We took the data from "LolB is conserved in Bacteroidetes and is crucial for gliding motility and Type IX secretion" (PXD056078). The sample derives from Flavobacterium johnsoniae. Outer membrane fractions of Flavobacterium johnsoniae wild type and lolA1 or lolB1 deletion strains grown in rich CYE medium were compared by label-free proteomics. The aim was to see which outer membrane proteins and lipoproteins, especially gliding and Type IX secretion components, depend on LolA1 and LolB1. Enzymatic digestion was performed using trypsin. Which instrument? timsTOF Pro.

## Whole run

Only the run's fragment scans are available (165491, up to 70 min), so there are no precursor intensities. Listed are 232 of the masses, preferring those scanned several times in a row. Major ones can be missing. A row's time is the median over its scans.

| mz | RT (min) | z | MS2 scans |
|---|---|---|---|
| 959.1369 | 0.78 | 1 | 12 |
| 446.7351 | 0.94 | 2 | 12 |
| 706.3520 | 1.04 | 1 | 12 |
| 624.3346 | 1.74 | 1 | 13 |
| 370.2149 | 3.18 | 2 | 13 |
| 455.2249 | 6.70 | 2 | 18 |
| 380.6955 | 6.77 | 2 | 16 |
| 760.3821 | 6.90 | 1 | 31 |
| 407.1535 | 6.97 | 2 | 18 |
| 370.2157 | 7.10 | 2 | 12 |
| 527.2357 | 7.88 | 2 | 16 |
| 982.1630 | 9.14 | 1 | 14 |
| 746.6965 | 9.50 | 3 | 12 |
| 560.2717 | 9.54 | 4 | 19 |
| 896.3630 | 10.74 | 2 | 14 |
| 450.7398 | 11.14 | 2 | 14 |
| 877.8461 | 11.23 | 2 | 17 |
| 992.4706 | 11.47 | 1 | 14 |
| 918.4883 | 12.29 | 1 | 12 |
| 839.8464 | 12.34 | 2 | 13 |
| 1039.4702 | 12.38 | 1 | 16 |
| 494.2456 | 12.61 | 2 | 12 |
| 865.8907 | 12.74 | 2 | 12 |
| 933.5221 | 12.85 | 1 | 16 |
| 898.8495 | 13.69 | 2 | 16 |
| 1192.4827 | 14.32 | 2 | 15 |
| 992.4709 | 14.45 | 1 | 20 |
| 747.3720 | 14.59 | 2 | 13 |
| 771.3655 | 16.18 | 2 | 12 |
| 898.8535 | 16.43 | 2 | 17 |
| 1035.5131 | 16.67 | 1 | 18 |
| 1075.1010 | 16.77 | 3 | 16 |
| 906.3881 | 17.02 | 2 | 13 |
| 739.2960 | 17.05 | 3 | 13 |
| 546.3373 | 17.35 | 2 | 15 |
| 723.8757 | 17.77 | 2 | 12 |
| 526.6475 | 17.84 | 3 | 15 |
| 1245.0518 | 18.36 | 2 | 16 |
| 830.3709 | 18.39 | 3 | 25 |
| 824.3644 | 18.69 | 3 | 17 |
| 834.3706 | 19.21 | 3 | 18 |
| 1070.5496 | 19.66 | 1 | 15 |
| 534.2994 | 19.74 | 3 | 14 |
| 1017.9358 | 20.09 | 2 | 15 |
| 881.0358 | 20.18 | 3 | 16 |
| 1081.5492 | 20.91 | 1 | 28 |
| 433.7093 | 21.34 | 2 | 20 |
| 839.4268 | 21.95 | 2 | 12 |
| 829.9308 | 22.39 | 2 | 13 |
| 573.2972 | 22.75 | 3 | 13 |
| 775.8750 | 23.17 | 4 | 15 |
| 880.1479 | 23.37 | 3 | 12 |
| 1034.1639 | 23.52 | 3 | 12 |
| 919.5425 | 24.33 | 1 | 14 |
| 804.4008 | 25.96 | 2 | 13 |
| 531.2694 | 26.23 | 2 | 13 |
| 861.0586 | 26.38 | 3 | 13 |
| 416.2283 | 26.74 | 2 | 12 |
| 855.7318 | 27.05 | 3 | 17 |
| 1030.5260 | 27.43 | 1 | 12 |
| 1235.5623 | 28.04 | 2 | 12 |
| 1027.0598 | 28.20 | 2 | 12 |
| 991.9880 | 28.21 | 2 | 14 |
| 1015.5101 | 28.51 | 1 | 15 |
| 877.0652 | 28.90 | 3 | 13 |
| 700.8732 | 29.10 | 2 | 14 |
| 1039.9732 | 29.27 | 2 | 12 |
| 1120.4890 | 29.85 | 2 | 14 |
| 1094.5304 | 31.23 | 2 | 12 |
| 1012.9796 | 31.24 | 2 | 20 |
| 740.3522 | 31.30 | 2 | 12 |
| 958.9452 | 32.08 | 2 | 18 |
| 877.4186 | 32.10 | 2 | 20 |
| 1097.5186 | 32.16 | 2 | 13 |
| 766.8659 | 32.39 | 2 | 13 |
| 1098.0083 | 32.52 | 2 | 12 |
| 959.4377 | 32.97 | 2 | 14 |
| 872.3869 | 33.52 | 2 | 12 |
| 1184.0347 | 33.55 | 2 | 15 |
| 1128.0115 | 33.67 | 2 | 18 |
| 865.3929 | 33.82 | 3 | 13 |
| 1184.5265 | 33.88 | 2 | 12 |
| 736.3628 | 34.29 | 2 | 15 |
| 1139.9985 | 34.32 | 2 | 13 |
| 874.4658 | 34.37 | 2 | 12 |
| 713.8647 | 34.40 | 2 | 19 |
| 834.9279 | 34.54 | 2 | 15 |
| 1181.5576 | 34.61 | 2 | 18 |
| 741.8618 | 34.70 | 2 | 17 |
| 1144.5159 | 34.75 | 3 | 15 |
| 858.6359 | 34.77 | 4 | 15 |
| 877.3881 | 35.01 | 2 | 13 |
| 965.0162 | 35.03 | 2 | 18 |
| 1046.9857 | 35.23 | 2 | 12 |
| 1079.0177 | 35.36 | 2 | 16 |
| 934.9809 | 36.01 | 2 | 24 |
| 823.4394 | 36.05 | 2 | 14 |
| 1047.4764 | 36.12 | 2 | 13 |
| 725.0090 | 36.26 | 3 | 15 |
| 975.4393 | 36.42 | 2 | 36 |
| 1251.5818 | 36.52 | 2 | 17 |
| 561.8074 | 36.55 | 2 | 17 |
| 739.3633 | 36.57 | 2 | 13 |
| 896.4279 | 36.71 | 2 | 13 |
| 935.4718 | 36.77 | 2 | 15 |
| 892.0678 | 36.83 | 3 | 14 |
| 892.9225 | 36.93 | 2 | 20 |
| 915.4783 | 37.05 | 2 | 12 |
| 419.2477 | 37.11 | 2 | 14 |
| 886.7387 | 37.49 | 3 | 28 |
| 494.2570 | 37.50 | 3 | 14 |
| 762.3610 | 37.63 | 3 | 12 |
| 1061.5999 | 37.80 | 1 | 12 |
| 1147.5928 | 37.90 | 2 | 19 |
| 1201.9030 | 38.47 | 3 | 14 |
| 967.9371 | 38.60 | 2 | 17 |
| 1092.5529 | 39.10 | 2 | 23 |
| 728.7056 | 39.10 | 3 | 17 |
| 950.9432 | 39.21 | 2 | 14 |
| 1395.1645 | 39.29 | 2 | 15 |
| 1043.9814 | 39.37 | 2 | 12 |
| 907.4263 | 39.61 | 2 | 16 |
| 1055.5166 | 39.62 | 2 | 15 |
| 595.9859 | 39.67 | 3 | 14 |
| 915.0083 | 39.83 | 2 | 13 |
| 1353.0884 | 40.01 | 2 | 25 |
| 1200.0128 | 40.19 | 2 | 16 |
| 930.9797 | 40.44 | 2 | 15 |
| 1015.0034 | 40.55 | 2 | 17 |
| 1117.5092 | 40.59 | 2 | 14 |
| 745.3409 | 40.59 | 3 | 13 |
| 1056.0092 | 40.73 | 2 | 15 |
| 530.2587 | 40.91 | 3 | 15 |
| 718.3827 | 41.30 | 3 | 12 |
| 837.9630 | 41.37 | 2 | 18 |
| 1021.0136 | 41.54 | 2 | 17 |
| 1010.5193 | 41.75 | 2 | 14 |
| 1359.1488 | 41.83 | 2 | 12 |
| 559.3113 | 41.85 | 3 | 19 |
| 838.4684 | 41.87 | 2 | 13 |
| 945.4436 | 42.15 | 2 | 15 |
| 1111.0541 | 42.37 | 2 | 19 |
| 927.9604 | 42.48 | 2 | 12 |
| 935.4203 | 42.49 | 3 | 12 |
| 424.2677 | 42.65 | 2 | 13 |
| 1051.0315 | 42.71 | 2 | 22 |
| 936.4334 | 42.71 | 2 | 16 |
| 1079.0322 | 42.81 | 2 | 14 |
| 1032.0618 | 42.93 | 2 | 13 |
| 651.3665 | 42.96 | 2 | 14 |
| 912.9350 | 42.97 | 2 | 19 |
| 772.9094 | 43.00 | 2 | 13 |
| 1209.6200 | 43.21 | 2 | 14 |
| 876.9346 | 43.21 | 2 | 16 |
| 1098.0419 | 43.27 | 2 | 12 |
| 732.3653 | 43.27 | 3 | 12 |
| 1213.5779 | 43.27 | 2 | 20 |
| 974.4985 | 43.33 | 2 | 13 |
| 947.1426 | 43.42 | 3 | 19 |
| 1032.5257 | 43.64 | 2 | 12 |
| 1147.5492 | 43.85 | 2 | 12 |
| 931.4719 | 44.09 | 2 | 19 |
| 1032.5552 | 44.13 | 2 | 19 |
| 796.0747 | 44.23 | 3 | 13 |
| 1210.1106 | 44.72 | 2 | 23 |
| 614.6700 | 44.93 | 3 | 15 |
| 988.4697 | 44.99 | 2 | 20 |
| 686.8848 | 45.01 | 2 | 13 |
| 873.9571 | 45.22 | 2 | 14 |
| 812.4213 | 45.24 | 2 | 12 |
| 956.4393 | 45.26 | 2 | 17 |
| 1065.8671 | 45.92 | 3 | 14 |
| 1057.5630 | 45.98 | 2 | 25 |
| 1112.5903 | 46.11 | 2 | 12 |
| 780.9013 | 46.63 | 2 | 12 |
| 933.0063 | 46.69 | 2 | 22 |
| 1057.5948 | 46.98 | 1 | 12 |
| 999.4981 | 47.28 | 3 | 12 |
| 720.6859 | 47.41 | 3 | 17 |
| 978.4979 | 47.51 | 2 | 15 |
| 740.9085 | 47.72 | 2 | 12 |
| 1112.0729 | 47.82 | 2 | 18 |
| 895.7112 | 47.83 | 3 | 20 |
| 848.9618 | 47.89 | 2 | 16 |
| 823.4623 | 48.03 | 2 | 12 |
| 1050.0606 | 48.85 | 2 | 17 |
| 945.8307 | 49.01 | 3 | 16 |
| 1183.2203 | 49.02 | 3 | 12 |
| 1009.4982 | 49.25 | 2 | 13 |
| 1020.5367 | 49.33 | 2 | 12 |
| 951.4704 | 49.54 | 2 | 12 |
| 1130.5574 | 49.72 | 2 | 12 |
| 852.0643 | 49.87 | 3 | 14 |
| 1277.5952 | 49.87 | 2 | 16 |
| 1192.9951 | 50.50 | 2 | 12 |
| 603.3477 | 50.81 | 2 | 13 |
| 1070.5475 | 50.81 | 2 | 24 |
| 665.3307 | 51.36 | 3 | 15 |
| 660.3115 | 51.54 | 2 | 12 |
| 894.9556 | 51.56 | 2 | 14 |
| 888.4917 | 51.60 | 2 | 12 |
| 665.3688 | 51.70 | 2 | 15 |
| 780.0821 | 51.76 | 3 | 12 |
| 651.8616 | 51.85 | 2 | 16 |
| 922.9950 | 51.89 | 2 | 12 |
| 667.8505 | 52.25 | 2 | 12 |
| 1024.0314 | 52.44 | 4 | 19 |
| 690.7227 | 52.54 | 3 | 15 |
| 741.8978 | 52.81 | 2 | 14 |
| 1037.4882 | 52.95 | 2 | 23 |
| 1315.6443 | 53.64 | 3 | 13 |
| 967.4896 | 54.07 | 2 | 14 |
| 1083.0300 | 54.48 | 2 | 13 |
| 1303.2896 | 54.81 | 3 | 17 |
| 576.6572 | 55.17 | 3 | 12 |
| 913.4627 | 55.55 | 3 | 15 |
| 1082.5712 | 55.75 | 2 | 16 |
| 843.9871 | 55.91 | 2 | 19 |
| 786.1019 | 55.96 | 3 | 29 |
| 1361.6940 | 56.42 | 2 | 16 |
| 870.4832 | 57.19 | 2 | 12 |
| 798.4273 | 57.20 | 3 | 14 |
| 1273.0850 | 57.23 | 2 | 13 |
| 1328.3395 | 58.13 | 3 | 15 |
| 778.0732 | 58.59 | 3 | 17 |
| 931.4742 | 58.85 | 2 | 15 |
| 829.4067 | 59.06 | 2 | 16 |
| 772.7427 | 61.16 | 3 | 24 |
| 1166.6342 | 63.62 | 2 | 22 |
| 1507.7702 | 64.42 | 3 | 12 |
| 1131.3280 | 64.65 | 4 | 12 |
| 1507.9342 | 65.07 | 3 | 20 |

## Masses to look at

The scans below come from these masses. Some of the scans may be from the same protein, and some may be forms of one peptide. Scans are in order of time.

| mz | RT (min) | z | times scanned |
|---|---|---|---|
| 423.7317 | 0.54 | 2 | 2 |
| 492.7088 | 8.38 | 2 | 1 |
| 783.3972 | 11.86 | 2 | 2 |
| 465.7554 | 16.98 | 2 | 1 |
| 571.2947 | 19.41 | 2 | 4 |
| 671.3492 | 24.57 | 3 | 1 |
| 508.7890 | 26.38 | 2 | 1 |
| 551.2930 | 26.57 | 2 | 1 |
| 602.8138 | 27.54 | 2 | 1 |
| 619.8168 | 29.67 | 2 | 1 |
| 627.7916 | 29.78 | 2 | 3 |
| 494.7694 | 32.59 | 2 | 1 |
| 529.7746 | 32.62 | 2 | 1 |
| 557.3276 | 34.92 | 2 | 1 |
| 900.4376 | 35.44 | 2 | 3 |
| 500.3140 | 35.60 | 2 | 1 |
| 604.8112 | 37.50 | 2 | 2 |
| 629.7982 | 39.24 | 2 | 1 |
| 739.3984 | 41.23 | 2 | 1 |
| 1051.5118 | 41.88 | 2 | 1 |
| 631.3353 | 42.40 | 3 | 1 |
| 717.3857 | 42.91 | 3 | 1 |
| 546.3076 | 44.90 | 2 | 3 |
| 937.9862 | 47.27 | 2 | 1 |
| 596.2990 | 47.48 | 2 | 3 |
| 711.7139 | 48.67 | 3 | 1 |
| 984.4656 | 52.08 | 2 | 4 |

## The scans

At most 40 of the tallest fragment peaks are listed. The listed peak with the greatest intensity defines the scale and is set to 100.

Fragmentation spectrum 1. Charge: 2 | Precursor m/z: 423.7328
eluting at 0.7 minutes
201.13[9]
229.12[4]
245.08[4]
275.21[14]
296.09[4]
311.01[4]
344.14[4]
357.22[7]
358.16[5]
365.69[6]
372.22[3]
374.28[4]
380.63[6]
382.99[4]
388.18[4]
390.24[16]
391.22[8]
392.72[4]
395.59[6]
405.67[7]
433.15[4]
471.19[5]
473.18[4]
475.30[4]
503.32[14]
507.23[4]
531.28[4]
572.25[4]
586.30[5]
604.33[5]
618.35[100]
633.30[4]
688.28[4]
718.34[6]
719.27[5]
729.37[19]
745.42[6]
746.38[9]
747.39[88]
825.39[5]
Peak labels: 275.21 [y2], 390.24 [y3], 503.32 [y4], 618.35 [y5], 747.39 [y6], 229.12 [b2], 344.14 [b3], 572.25 [b5], 372.22 [y3-H2O], 729.37 [y6-H2O], 358.16 [int. EDI], 473.18 [int. EDID]
Interpretation: VEDIDKK 99%

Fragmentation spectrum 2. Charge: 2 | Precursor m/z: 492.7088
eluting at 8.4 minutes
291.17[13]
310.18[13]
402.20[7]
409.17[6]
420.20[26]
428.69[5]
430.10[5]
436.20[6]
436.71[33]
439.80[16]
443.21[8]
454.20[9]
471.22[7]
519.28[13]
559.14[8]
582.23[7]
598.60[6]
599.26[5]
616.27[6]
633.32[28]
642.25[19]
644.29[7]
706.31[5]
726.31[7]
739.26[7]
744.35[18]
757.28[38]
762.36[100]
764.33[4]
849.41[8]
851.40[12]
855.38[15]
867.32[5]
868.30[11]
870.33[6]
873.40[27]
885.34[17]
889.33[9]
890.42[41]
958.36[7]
Peak labels: 310.18 [y2], 642.25 [y5], 757.28 [y6], 885.34 [y7], 739.26 [y6-H2O], 867.32 [y7-H2O], 868.30 [y7-NH3]
Interpretation: VQDGC(cam)DYK 99%

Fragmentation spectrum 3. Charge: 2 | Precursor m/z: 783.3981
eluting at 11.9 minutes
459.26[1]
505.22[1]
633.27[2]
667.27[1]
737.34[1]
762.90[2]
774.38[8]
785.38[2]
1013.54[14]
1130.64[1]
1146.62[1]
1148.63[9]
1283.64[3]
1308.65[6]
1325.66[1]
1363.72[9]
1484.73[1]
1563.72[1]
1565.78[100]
Peak labels: 1363.72 [y12], 459.26 [b4], 774.38 [parent-H2O²⁺], 1565.78 [parent]
Interpretation: SDKKQEITETGAMK 60%

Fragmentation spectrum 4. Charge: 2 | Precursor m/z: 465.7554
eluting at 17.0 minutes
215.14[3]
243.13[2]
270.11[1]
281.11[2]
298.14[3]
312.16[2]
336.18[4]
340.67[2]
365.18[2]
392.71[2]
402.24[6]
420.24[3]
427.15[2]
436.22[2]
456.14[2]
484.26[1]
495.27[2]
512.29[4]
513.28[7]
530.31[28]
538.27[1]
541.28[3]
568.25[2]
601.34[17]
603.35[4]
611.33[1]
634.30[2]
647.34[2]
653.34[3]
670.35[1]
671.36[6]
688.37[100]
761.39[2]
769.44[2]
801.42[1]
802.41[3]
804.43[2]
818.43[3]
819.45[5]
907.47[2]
Peak labels: 402.24 [y3], 530.31 [y4], 601.34 [y5], 688.37 [y6], 243.13 [b2], 512.29 [y4-H2O], 513.28 [y4-NH3], 336.18 [y6-NH3²⁺], 312.16 [b3-H2O], 215.14 [a2]
Interpretation: EISAQNIR 99%

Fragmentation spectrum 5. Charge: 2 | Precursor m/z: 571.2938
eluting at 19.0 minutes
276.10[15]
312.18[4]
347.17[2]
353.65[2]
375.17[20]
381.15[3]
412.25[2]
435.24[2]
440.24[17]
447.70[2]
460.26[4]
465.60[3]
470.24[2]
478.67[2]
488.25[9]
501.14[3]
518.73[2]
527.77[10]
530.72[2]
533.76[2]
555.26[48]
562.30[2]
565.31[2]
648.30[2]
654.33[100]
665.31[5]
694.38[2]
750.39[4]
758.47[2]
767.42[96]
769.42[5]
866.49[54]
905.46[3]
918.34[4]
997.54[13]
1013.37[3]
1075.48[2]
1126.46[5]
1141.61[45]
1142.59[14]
Peak labels: 312.18 [y2], 440.24 [y3], 555.26 [y4], 654.33 [y5], 767.42 [y6], 866.49 [y7], 997.54 [y8], 527.77 [y9²⁺], 276.10 [b3], 375.17 [b4], 488.25 [b5], 750.39 [y6-NH3], 470.24 [b5-H2O], 460.26 [a5], 381.15 [int. DQH]
Interpretation: SGMVIVDQHR 99%

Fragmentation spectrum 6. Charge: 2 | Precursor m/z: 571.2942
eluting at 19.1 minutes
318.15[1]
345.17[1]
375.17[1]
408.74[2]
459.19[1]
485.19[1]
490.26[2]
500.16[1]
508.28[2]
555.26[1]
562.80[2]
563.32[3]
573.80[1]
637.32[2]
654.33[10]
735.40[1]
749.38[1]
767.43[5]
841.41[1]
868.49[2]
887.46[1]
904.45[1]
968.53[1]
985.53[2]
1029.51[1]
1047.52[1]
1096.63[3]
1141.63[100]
The same precursor as scan 5 and at about the same time. Shared peaks include scan 5's b4, y4, y5 and y6.
Peak labels: 555.26 [y4], 654.33 [y5], 767.43 [y6], 375.17 [b4], 637.32 [y5-NH3], 490.26 [y8-H2O²⁺]
Interpretation: SGMVIVDQHR 90%

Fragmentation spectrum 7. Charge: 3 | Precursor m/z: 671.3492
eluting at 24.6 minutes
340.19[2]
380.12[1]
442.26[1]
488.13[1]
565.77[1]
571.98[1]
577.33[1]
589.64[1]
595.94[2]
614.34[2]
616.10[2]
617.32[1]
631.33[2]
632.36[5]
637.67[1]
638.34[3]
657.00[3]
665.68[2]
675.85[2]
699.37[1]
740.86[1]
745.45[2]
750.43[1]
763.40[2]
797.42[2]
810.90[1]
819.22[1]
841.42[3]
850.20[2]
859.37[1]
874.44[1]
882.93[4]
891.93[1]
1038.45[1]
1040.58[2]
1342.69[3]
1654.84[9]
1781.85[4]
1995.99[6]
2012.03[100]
Peak labels: 632.36 [y6], 745.45 [y7], 1040.58 [y10], 577.33 [y11²⁺], 699.37 [y13²⁺], 763.40 [y14²⁺], 1654.84 [y15], 637.67 [y17³⁺], 859.37 [b7], 565.77 [b10²⁺], 614.34 [y6-H2O], 882.93 [y16-H2O²⁺], 340.19 [b3-H2O], 665.68 [parent-NH3³⁺], 2012.03 [parent]
Interpretation: TKQEQDELGTHIVIEGSK 90%

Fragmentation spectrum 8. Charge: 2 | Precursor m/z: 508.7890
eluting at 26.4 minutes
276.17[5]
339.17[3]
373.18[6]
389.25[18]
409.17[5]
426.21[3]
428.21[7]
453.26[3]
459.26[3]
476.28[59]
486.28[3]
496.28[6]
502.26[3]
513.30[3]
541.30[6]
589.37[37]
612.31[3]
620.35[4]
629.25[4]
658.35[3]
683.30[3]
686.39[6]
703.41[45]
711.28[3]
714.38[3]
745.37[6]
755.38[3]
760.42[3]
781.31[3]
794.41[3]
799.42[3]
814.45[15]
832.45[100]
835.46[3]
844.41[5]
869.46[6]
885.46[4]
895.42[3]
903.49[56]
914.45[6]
Peak labels: 276.17 [y2], 389.25 [y3], 476.28 [y4], 589.37 [y5], 703.41 [y6], 832.45 [y7], 903.49 [y8], 428.21 [b4], 541.30 [b5], 459.26 [y4-NH3], 686.39 [y6-NH3], 814.45 [y7-H2O], 513.30 [a5]
Interpretation: LAENLSITR 99%

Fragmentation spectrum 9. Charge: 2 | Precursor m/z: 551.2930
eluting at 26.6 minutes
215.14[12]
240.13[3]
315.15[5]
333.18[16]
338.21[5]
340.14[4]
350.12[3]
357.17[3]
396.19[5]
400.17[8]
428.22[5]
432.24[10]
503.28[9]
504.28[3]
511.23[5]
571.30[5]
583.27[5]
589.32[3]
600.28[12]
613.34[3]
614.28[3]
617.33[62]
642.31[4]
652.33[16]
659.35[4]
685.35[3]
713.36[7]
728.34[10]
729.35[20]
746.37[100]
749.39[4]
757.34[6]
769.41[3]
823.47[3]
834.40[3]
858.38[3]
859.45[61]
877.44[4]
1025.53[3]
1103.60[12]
Peak labels: 333.18 [y3], 432.24 [y4], 503.28 [y5], 617.33 [y6], 746.37 [y7], 859.45 [y8], 769.41 [b7], 729.35 [y7-NH3], 338.21 [b3-H2O], 652.33 [b6-H2O], 215.14 [a2], 428.22 [int. LENA]
Interpretation: ELLENAVDAK 99%

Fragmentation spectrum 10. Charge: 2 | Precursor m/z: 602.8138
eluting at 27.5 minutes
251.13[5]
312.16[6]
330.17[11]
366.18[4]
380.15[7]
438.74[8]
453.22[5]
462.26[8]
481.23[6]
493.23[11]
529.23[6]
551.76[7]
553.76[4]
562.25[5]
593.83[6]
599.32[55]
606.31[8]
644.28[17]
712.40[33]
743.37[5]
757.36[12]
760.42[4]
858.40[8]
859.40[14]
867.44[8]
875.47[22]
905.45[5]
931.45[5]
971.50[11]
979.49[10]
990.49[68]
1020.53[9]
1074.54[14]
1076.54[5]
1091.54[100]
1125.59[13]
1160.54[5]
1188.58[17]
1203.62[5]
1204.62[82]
Peak labels: 462.26 [y4], 599.32 [y5], 712.40 [y6], 875.47 [y7], 990.49 [y8], 1091.54 [y9], 330.17 [b3], 493.23 [b4], 606.31 [b5], 743.37 [b6], 858.40 [b7], 971.50 [b8], 1204.62 [parent], 366.18 [int. IHD], 380.15 [int. TDY]
Interpretation: ITDYIHDLSK 99%

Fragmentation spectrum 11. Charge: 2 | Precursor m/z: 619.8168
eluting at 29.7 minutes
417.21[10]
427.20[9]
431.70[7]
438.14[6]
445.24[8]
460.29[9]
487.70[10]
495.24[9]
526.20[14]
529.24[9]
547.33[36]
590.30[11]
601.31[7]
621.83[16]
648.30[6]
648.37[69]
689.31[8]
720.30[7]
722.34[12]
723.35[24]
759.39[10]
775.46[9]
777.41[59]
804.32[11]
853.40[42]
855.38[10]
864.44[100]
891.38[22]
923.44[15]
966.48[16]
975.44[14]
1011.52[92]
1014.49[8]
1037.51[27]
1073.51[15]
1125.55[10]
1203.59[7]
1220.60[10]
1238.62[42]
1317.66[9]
Peak labels: 460.29 [y4], 547.33 [y5], 648.37 [y6], 777.41 [y7], 864.44 [y8], 1011.52 [y9], 1125.55 [y10], 759.39 [y7-H2O]
Interpretation: LNFSETSTIAR 90%

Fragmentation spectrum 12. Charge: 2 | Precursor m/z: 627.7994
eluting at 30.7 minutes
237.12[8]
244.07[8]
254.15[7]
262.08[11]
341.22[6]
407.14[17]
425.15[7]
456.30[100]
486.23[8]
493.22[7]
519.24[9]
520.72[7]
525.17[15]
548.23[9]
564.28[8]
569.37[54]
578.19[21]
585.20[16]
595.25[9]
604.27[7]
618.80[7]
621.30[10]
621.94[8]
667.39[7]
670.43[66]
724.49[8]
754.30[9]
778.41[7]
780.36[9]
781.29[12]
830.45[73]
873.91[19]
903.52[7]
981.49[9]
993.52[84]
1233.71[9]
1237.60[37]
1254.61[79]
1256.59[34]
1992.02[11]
Peak labels: 456.30 [y4], 569.37 [y5], 670.43 [y6], 830.45 [y7], 993.52 [y8], 262.08 [b2], 425.15 [b3], 244.07 [b2-H2O], 407.14 [b3-H2O], 781.29 [b6-H2O], 618.80 [parent-H2O²⁺]
Interpretation: C(cam)TYC(cam)TIPLAR 99%

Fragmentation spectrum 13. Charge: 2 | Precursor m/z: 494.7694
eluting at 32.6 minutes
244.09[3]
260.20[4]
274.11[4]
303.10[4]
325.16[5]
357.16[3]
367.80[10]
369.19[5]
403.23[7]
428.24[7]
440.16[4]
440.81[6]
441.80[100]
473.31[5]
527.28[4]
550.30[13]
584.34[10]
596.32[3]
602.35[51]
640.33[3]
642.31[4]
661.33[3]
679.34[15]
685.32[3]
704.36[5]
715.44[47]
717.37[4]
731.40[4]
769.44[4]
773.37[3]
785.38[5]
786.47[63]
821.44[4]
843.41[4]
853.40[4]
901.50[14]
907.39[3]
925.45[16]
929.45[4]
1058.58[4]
Peak labels: 260.20 [y2], 473.31 [y4], 602.35 [y5], 715.44 [y6], 786.47 [y7], 901.50 [y8], 274.11 [b3], 584.34 [y5-H2O], 769.44 [y7-NH3]
Interpretation: SDALENVLK 99%

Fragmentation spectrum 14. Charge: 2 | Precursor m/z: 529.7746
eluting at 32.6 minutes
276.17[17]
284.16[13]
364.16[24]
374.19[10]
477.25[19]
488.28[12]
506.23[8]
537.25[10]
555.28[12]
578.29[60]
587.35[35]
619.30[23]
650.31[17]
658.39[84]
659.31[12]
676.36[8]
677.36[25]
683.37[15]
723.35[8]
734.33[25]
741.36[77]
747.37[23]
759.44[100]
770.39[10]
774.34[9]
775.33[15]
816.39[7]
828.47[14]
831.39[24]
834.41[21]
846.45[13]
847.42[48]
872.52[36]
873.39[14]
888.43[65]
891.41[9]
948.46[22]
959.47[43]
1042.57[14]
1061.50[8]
Peak labels: 364.16 [y3], 477.25 [y4], 578.29 [y5], 741.36 [y6], 888.43 [y7], 959.47 [y8], 723.35 [y6-H2O], 677.36 [b6-H2O]
Interpretation: VAFYTLGC(cam)K 99%

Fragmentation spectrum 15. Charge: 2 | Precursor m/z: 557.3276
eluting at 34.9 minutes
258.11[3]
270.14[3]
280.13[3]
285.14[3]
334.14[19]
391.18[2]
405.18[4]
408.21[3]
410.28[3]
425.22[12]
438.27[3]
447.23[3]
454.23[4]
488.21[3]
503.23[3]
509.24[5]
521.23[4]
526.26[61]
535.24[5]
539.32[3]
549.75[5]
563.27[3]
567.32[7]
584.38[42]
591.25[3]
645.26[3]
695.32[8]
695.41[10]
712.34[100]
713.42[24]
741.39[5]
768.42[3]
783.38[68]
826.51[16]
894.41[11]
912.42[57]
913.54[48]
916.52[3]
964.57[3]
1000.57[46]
Peak labels: 584.38 [y5], 713.42 [y6], 826.51 [y7], 913.54 [y8], 1000.57 [y9], 741.39 [b7], 695.41 [y6-H2O], 270.14 [b3-H2O]
Interpretation: ISSIEPNLLK 99%

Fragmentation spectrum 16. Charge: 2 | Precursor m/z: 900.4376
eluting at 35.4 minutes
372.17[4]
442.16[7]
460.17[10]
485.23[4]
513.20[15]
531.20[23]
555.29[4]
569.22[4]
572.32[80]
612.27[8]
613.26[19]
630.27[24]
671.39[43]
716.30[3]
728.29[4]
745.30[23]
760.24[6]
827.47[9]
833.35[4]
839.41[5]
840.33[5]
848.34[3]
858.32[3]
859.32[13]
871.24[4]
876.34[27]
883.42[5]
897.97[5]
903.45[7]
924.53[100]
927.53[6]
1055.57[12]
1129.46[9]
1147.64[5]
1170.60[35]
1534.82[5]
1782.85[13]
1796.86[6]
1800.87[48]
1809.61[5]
Peak labels: 572.32 [y5], 671.39 [y6], 827.47 [y8], 924.53 [y9], 1055.57 [y10], 1170.60 [y11], 460.17 [b4], 531.20 [b5], 630.27 [b6], 745.30 [b7], 876.34 [b8], 1129.46 [b11], 555.29 [y5-NH3], 442.16 [b4-H2O], 513.20 [b5-H2O], 612.27 [b6-H2O], 858.32 [b8-H2O], 859.32 [b8-NH3], 848.34 [a8]
Interpretation: DNTEAVDMPGVVPSNVR 99%

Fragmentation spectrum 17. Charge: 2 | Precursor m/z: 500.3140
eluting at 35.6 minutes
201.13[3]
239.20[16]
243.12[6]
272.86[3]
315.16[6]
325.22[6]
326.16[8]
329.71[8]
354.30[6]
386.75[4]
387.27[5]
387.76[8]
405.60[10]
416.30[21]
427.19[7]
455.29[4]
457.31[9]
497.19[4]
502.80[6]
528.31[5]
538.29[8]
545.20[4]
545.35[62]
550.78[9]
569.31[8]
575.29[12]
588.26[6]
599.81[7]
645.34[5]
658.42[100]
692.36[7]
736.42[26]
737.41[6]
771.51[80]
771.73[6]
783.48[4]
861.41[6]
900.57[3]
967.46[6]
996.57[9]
Peak labels: 416.30 [y3], 545.35 [y4], 658.42 [y5], 329.71 [y5²⁺], 771.51 [y6], 455.29 [b4], 528.31 [y4-NH3]
Interpretation: DLLLELKR 98%

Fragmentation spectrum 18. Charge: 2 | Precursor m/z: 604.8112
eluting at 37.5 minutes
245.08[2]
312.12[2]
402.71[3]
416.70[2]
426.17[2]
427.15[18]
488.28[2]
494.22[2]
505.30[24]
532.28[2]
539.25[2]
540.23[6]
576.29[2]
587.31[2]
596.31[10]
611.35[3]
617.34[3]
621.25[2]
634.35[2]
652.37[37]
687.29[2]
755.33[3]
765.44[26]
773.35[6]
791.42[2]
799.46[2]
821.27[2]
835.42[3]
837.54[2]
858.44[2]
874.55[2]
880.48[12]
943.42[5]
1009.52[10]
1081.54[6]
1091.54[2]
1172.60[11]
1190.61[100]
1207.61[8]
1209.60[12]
Peak labels: 505.30 [y5], 652.37 [y6], 765.44 [y7], 880.48 [y8], 1009.52 [y9], 488.28 [y5-NH3], 634.35 [y6-H2O], 312.12 [b3-NH3], 427.15 [b4-NH3], 539.25 [b5-H2O], 540.23 [b5-NH3], 687.29 [b6-NH3], 773.35 [b7-H2O], 596.31 [parent-NH3²⁺], 245.08 [int. ED]
Interpretation: QAEDLFSLGTK 99%

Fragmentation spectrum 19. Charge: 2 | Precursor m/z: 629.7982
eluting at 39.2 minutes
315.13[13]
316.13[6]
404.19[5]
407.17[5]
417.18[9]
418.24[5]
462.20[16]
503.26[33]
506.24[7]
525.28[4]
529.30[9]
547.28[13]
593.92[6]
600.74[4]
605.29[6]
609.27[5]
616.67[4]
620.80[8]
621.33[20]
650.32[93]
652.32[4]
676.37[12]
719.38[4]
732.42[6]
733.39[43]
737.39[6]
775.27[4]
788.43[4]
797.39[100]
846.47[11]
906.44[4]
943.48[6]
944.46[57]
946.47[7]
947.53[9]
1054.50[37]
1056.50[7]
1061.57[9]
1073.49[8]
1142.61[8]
Peak labels: 404.19 [y3], 503.26 [y4], 650.32 [y5], 797.39 [y6], 944.46 [y7], 315.13 [b3], 462.20 [b4], 609.27 [b5], 1054.50 [y8-H2O], 620.80 [parent-H2O²⁺]
Interpretation: GEQFFFVNDR 99%

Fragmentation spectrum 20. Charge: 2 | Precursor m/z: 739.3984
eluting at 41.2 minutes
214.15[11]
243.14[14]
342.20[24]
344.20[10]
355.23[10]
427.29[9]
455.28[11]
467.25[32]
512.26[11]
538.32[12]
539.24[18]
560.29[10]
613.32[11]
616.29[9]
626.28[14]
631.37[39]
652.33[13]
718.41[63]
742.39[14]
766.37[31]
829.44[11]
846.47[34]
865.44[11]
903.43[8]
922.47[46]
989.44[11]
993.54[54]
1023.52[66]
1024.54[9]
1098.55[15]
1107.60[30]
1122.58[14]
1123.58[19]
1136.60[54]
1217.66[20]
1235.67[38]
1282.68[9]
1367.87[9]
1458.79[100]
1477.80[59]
Peak labels: 539.24 [y5], 652.33 [y6], 766.37 [y7], 865.44 [y8], 922.47 [y9], 1023.52 [y10], 512.26 [y10²⁺], 1136.60 [y11], 1235.67 [y12], 342.20 [b3], 455.28 [b4], 560.29 [y11-NH3²⁺], 1217.66 [y12-H2O], 538.32 [b5-H2O], 427.29 [a4]
Interpretation: EIVLTGVNIGDYGK 99%
Further peaks fit a co-eluting peptide: QLLEFQSGNSLIK/2 at m/z 738.91, with 355.23 [b3], 718.41 [y7], 846.47 [y8], 993.54 [y9], 1122.58 [y10]

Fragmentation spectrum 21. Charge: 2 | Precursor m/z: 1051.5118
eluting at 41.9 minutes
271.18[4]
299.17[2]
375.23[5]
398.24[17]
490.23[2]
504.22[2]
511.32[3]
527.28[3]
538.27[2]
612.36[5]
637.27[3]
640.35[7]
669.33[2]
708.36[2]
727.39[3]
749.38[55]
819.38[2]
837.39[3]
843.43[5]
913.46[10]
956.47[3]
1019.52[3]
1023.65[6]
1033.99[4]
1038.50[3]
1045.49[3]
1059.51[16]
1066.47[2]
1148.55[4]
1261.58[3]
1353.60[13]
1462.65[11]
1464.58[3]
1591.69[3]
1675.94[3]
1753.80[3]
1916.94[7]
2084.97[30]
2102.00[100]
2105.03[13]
Peak labels: 375.23 [y3], 749.38 [y6], 1059.51 [y8], 1462.65 [y12], 1591.69 [y13], 1916.94 [y16], 299.17 [b3], 398.24 [b4], 511.32 [b5], 640.35 [b6], 727.39 [b7], 956.47 [b9], 271.18 [a3], 2102.00 [parent]
Interpretation: NALVLESDNSFYPNYEVK 99%

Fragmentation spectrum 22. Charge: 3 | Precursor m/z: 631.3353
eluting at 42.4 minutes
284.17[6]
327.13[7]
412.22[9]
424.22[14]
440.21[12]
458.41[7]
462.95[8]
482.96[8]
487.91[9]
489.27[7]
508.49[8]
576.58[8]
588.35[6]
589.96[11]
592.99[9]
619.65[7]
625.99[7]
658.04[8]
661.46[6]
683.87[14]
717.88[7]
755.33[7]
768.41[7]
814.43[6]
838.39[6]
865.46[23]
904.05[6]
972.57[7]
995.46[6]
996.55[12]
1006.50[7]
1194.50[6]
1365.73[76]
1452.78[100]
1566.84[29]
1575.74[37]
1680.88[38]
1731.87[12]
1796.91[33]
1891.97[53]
Peak labels: 768.41 [y6], 865.46 [y7], 1365.73 [y11], 1452.78 [y12], 592.99 [y15³⁺], 327.13 [b3], 440.21 [b4], 424.22 [y7-H2O²⁺], 717.88 [y12-H2O²⁺], 412.22 [a4], 1891.97 [parent]
Interpretation: DPNISPFQKPTFITMR 90%

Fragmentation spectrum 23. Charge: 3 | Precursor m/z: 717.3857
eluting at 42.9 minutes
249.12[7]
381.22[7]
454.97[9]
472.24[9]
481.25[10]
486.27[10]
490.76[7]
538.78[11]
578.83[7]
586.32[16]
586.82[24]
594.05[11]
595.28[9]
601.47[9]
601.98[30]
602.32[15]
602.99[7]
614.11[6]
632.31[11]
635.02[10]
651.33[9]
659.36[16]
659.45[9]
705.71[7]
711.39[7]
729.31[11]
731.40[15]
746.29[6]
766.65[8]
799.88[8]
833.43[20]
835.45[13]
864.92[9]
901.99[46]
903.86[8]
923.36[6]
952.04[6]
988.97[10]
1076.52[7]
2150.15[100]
Peak labels: 833.43 [y8], 481.25 [y9²⁺], 586.32 [y11²⁺], 711.39 [y13²⁺], 901.99 [y16²⁺], 249.12 [b2], 538.78 [b9²⁺], 659.36 [b11²⁺], 731.40 [b13²⁺], 472.24 [y9-H2O²⁺]
Interpretation: TFVPHFHIPLQSGSNDILK 90%

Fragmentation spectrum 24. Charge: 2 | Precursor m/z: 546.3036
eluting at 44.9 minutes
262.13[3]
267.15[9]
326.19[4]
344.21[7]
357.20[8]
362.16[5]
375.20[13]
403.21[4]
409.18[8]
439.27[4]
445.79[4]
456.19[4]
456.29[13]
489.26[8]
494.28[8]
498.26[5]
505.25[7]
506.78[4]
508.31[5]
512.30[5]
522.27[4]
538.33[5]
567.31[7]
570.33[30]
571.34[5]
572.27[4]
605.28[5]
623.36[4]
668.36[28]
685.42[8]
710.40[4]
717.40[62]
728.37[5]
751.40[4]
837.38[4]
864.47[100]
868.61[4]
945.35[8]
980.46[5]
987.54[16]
Peak labels: 456.29 [y4], 570.33 [y5], 717.40 [y6], 864.47 [y7], 375.20 [b3], 522.27 [b4], 439.27 [y4-NH3], 357.20 [b3-H2O], 505.25 [b4-NH3], 494.28 [a4], 409.18 [int. FFN]
Interpretation: NLFFNIPAR 99%

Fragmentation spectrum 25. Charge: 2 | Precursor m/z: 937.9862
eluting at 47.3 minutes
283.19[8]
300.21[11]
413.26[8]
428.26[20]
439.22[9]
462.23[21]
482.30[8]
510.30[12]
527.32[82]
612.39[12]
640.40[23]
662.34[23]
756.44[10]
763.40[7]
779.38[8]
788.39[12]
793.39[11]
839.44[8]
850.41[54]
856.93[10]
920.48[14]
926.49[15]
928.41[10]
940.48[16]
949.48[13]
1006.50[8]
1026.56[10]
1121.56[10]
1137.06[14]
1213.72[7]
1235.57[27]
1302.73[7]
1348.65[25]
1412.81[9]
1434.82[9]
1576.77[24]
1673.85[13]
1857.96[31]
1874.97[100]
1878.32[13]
Peak labels: 462.23 [y4], 662.34 [y6], 793.39 [y7], 850.41 [y8], 949.48 [y9], 1006.50 [y10], 1235.57 [y12], 1348.65 [y13], 788.39 [y15²⁺], 428.26 [b4], 527.32 [b5], 640.40 [b6], 926.49 [b9], 779.38 [y15-H2O²⁺], 510.30 [b5-NH3], 1874.97 [parent]
Interpretation: SLVQVIDNGVGMTVTDAR 99%

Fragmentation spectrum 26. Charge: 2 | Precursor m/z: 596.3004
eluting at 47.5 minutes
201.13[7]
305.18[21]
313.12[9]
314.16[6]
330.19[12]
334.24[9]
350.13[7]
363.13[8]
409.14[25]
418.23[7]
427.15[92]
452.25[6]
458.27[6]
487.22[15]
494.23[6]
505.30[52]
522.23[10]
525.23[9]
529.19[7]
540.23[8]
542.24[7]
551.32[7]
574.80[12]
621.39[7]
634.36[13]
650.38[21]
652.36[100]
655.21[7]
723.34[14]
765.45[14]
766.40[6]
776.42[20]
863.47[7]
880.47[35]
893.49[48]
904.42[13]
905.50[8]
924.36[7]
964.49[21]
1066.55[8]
Compared with scan 18, the neutral mass is about 17.02 Da lighter. Shared peaks include that scan's y5, y6, y7 and y8.
Peak labels: 305.18 [y3], 505.30 [y5], 652.36 [y6], 765.45 [y7], 880.47 [y8], 427.15 [b4], 540.23 [b5], 634.36 [y6-H2O], 409.14 [b4-H2O], 522.23 [b5-H2O]
Interpretation: (pyro)-QAEDLFSLGTK 99%

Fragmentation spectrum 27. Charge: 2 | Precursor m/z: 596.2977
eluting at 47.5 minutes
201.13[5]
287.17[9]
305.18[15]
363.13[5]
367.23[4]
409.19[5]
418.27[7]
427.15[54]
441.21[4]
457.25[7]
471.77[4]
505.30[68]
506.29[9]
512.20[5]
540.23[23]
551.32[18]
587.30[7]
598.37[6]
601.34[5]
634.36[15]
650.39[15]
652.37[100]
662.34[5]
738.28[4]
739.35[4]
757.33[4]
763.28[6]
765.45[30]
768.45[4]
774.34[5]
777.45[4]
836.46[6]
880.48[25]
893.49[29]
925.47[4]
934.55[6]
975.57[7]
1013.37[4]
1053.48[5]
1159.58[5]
Same precursor as scan 26 and at about the same time. Recurring here: that scan's b4, b5, y3, y5, y6, y7 and y8.
Peak labels: 305.18 [y3], 418.27 [y4], 505.30 [y5], 652.37 [y6], 765.45 [y7], 880.48 [y8], 427.15 [b4], 540.23 [b5], 287.17 [y3-H2O], 634.36 [y6-H2O], 587.30 [parent-H2O²⁺]
Interpretation: (pyro)-QAEDLFSLGTK 99%

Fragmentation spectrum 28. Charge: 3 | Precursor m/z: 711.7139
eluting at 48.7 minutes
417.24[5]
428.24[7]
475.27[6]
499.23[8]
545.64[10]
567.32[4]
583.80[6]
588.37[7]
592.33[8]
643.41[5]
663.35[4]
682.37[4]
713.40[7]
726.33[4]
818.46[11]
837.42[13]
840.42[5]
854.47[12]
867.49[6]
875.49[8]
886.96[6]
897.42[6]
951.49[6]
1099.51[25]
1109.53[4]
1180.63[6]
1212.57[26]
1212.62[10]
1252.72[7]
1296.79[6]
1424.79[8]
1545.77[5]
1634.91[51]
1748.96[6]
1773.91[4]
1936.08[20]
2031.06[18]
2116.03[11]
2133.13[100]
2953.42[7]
Peak labels: 588.37 [y5], 854.47 [y7], 1634.91 [y14], 1748.96 [y15], 499.23 [b4], 951.49 [b8], 1545.77 [b13], 886.96 [b15²⁺], 475.27 [y8-H2O²⁺], 2133.13 [parent], 567.32 [int. PELIN]
Interpretation: TPWNPELINTLHEINLTK 90%

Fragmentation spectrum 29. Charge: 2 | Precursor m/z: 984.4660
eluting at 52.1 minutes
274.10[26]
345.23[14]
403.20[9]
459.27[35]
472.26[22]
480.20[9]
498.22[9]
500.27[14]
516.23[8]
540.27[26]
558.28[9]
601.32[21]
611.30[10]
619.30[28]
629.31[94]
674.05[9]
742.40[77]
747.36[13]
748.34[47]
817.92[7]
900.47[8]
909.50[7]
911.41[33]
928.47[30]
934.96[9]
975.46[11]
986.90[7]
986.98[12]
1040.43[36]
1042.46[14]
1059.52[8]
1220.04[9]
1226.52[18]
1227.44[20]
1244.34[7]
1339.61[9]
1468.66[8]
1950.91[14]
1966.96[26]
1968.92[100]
Peak labels: 345.23 [y3], 459.27 [y4], 619.30 [y5], 748.34 [y6], 911.41 [y7], 1040.43 [y8], 1226.52 [y9], 1339.61 [y10], 1468.66 [y11], 274.10 [b3], 500.27 [b5], 629.31 [b6], 742.40 [b7], 928.47 [b8], 611.30 [b6-H2O], 601.32 [a6], 975.46 [parent-H2O²⁺]
Interpretation: ASDILEIWEYEC(cam)NIGR 99%

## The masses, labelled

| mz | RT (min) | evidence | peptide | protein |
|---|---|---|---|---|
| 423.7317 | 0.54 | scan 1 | VEDIDKK | mutL |
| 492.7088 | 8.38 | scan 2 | VQDGC(cam)DYK | Threonylcarbamoyladenosine tRNA methylthiotransferase MtaB (A0A1M6WJM0) |
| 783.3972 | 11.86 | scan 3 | SDKKQEITETGAMK (uncertain) | DNA-binding transcriptional regulator, XRE-family HTH domain (A0A1M5U663), if the peptide is right |
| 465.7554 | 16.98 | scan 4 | EISAQNIR | Threonylcarbamoyladenosine tRNA methylthiotransferase MtaB (A0A1M6WJM0) |
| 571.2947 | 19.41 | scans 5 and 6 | SGMVIVDQHR | mutL |
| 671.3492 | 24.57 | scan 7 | TKQEQDELGTHIVIEGSK | mutL |
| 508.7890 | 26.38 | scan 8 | LAENLSITR | DNA-binding transcriptional regulator, XRE-family HTH domain (A0A1M5U663) |
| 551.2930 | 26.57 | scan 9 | ELLENAVDAK | mutL |
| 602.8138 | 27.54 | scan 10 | ITDYIHDLSK | Threonylcarbamoyladenosine tRNA methylthiotransferase MtaB (A0A1M6WJM0) |
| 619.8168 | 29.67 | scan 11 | LNFSETSTIAR | Threonylcarbamoyladenosine tRNA methylthiotransferase MtaB (A0A1M6WJM0) |
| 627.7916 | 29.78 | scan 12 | C(cam)TYC(cam)TIPLAR | Threonylcarbamoyladenosine tRNA methylthiotransferase MtaB (A0A1M6WJM0) |
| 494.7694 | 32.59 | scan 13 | SDALENVLK | Threonylcarbamoyladenosine tRNA methylthiotransferase MtaB (A0A1M6WJM0) |
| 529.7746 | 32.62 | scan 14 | VAFYTLGC(cam)K | Threonylcarbamoyladenosine tRNA methylthiotransferase MtaB (A0A1M6WJM0) |
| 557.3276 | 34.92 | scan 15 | ISSIEPNLLK | Threonylcarbamoyladenosine tRNA methylthiotransferase MtaB (A0A1M6WJM0) |
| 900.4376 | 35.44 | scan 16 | DNTEAVDMPGVVPSNVR | Threonylcarbamoyladenosine tRNA methylthiotransferase MtaB (A0A1M6WJM0) |
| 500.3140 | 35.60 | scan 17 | DLLLELKR | DNA-binding transcriptional regulator, XRE-family HTH domain (A0A1M5U663) |
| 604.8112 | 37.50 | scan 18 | QAEDLFSLGTK | mutL |
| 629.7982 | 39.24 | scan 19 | GEQFFFVNDR | mutL |
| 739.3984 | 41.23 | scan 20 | EIVLTGVNIGDYGK | Threonylcarbamoyladenosine tRNA methylthiotransferase MtaB (A0A1M6WJM0) |
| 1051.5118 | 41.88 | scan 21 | NALVLESDNSFYPNYEVK | DNA-binding transcriptional regulator, XRE-family HTH domain (A0A1M5U663) |
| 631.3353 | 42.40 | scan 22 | DPNISPFQKPTFITMR | mutL |
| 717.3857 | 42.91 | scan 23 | TFVPHFHIPLQSGSNDILK | Threonylcarbamoyladenosine tRNA methylthiotransferase MtaB (A0A1M6WJM0) |
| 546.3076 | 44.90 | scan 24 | NLFFNIPAR | mutL |
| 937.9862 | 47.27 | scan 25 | SLVQVIDNGVGMTVTDAR | mutL |
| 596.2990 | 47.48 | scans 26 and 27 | (pyro)-QAEDLFSLGTK | mutL |
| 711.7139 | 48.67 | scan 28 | TPWNPELINTLHEINLTK | Threonylcarbamoyladenosine tRNA methylthiotransferase MtaB (A0A1M6WJM0) |
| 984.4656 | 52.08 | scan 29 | ASDILEIWEYEC(cam)NIGR | DNA-binding transcriptional regulator, XRE-family HTH domain (A0A1M5U663) |

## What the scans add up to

- Scans 1, 5, 6, 7, 9, 18, 19, 22, 24, 25, 26 and 27: 9 peptides of DNA mismatch repair protein MutL (mutL, A5FNH2). These scans cover residues 31-40, 54-71, 84-94, 114-131, 150-158, 248-257, 475-484 and 619-641 of its 644 residues.
- Scans 2, 4, 10, 11, 12, 13, 14, 15, 16, 20, 23 and 28: 12 peptides of Threonylcarbamoyladenosine tRNA methylthiotransferase MtaB (SAMN05444388_102621, A0A1M6WJM0). These scans cover residues 7-26, 108-117, 150-167, 172-180, 184-205, 235-244, 256-274, 341-357 and 409-426 of its 444 residues.
- Scans 8, 17, 21 and 29: 4 peptides of DNA-binding transcriptional regulator, XRE-family HTH domain (SAMN05444388_11322, A0A1M5U663). These scans cover residues 22-30, 190-223 and 238-245 of its 257 residues. Scan 3 may belong here too.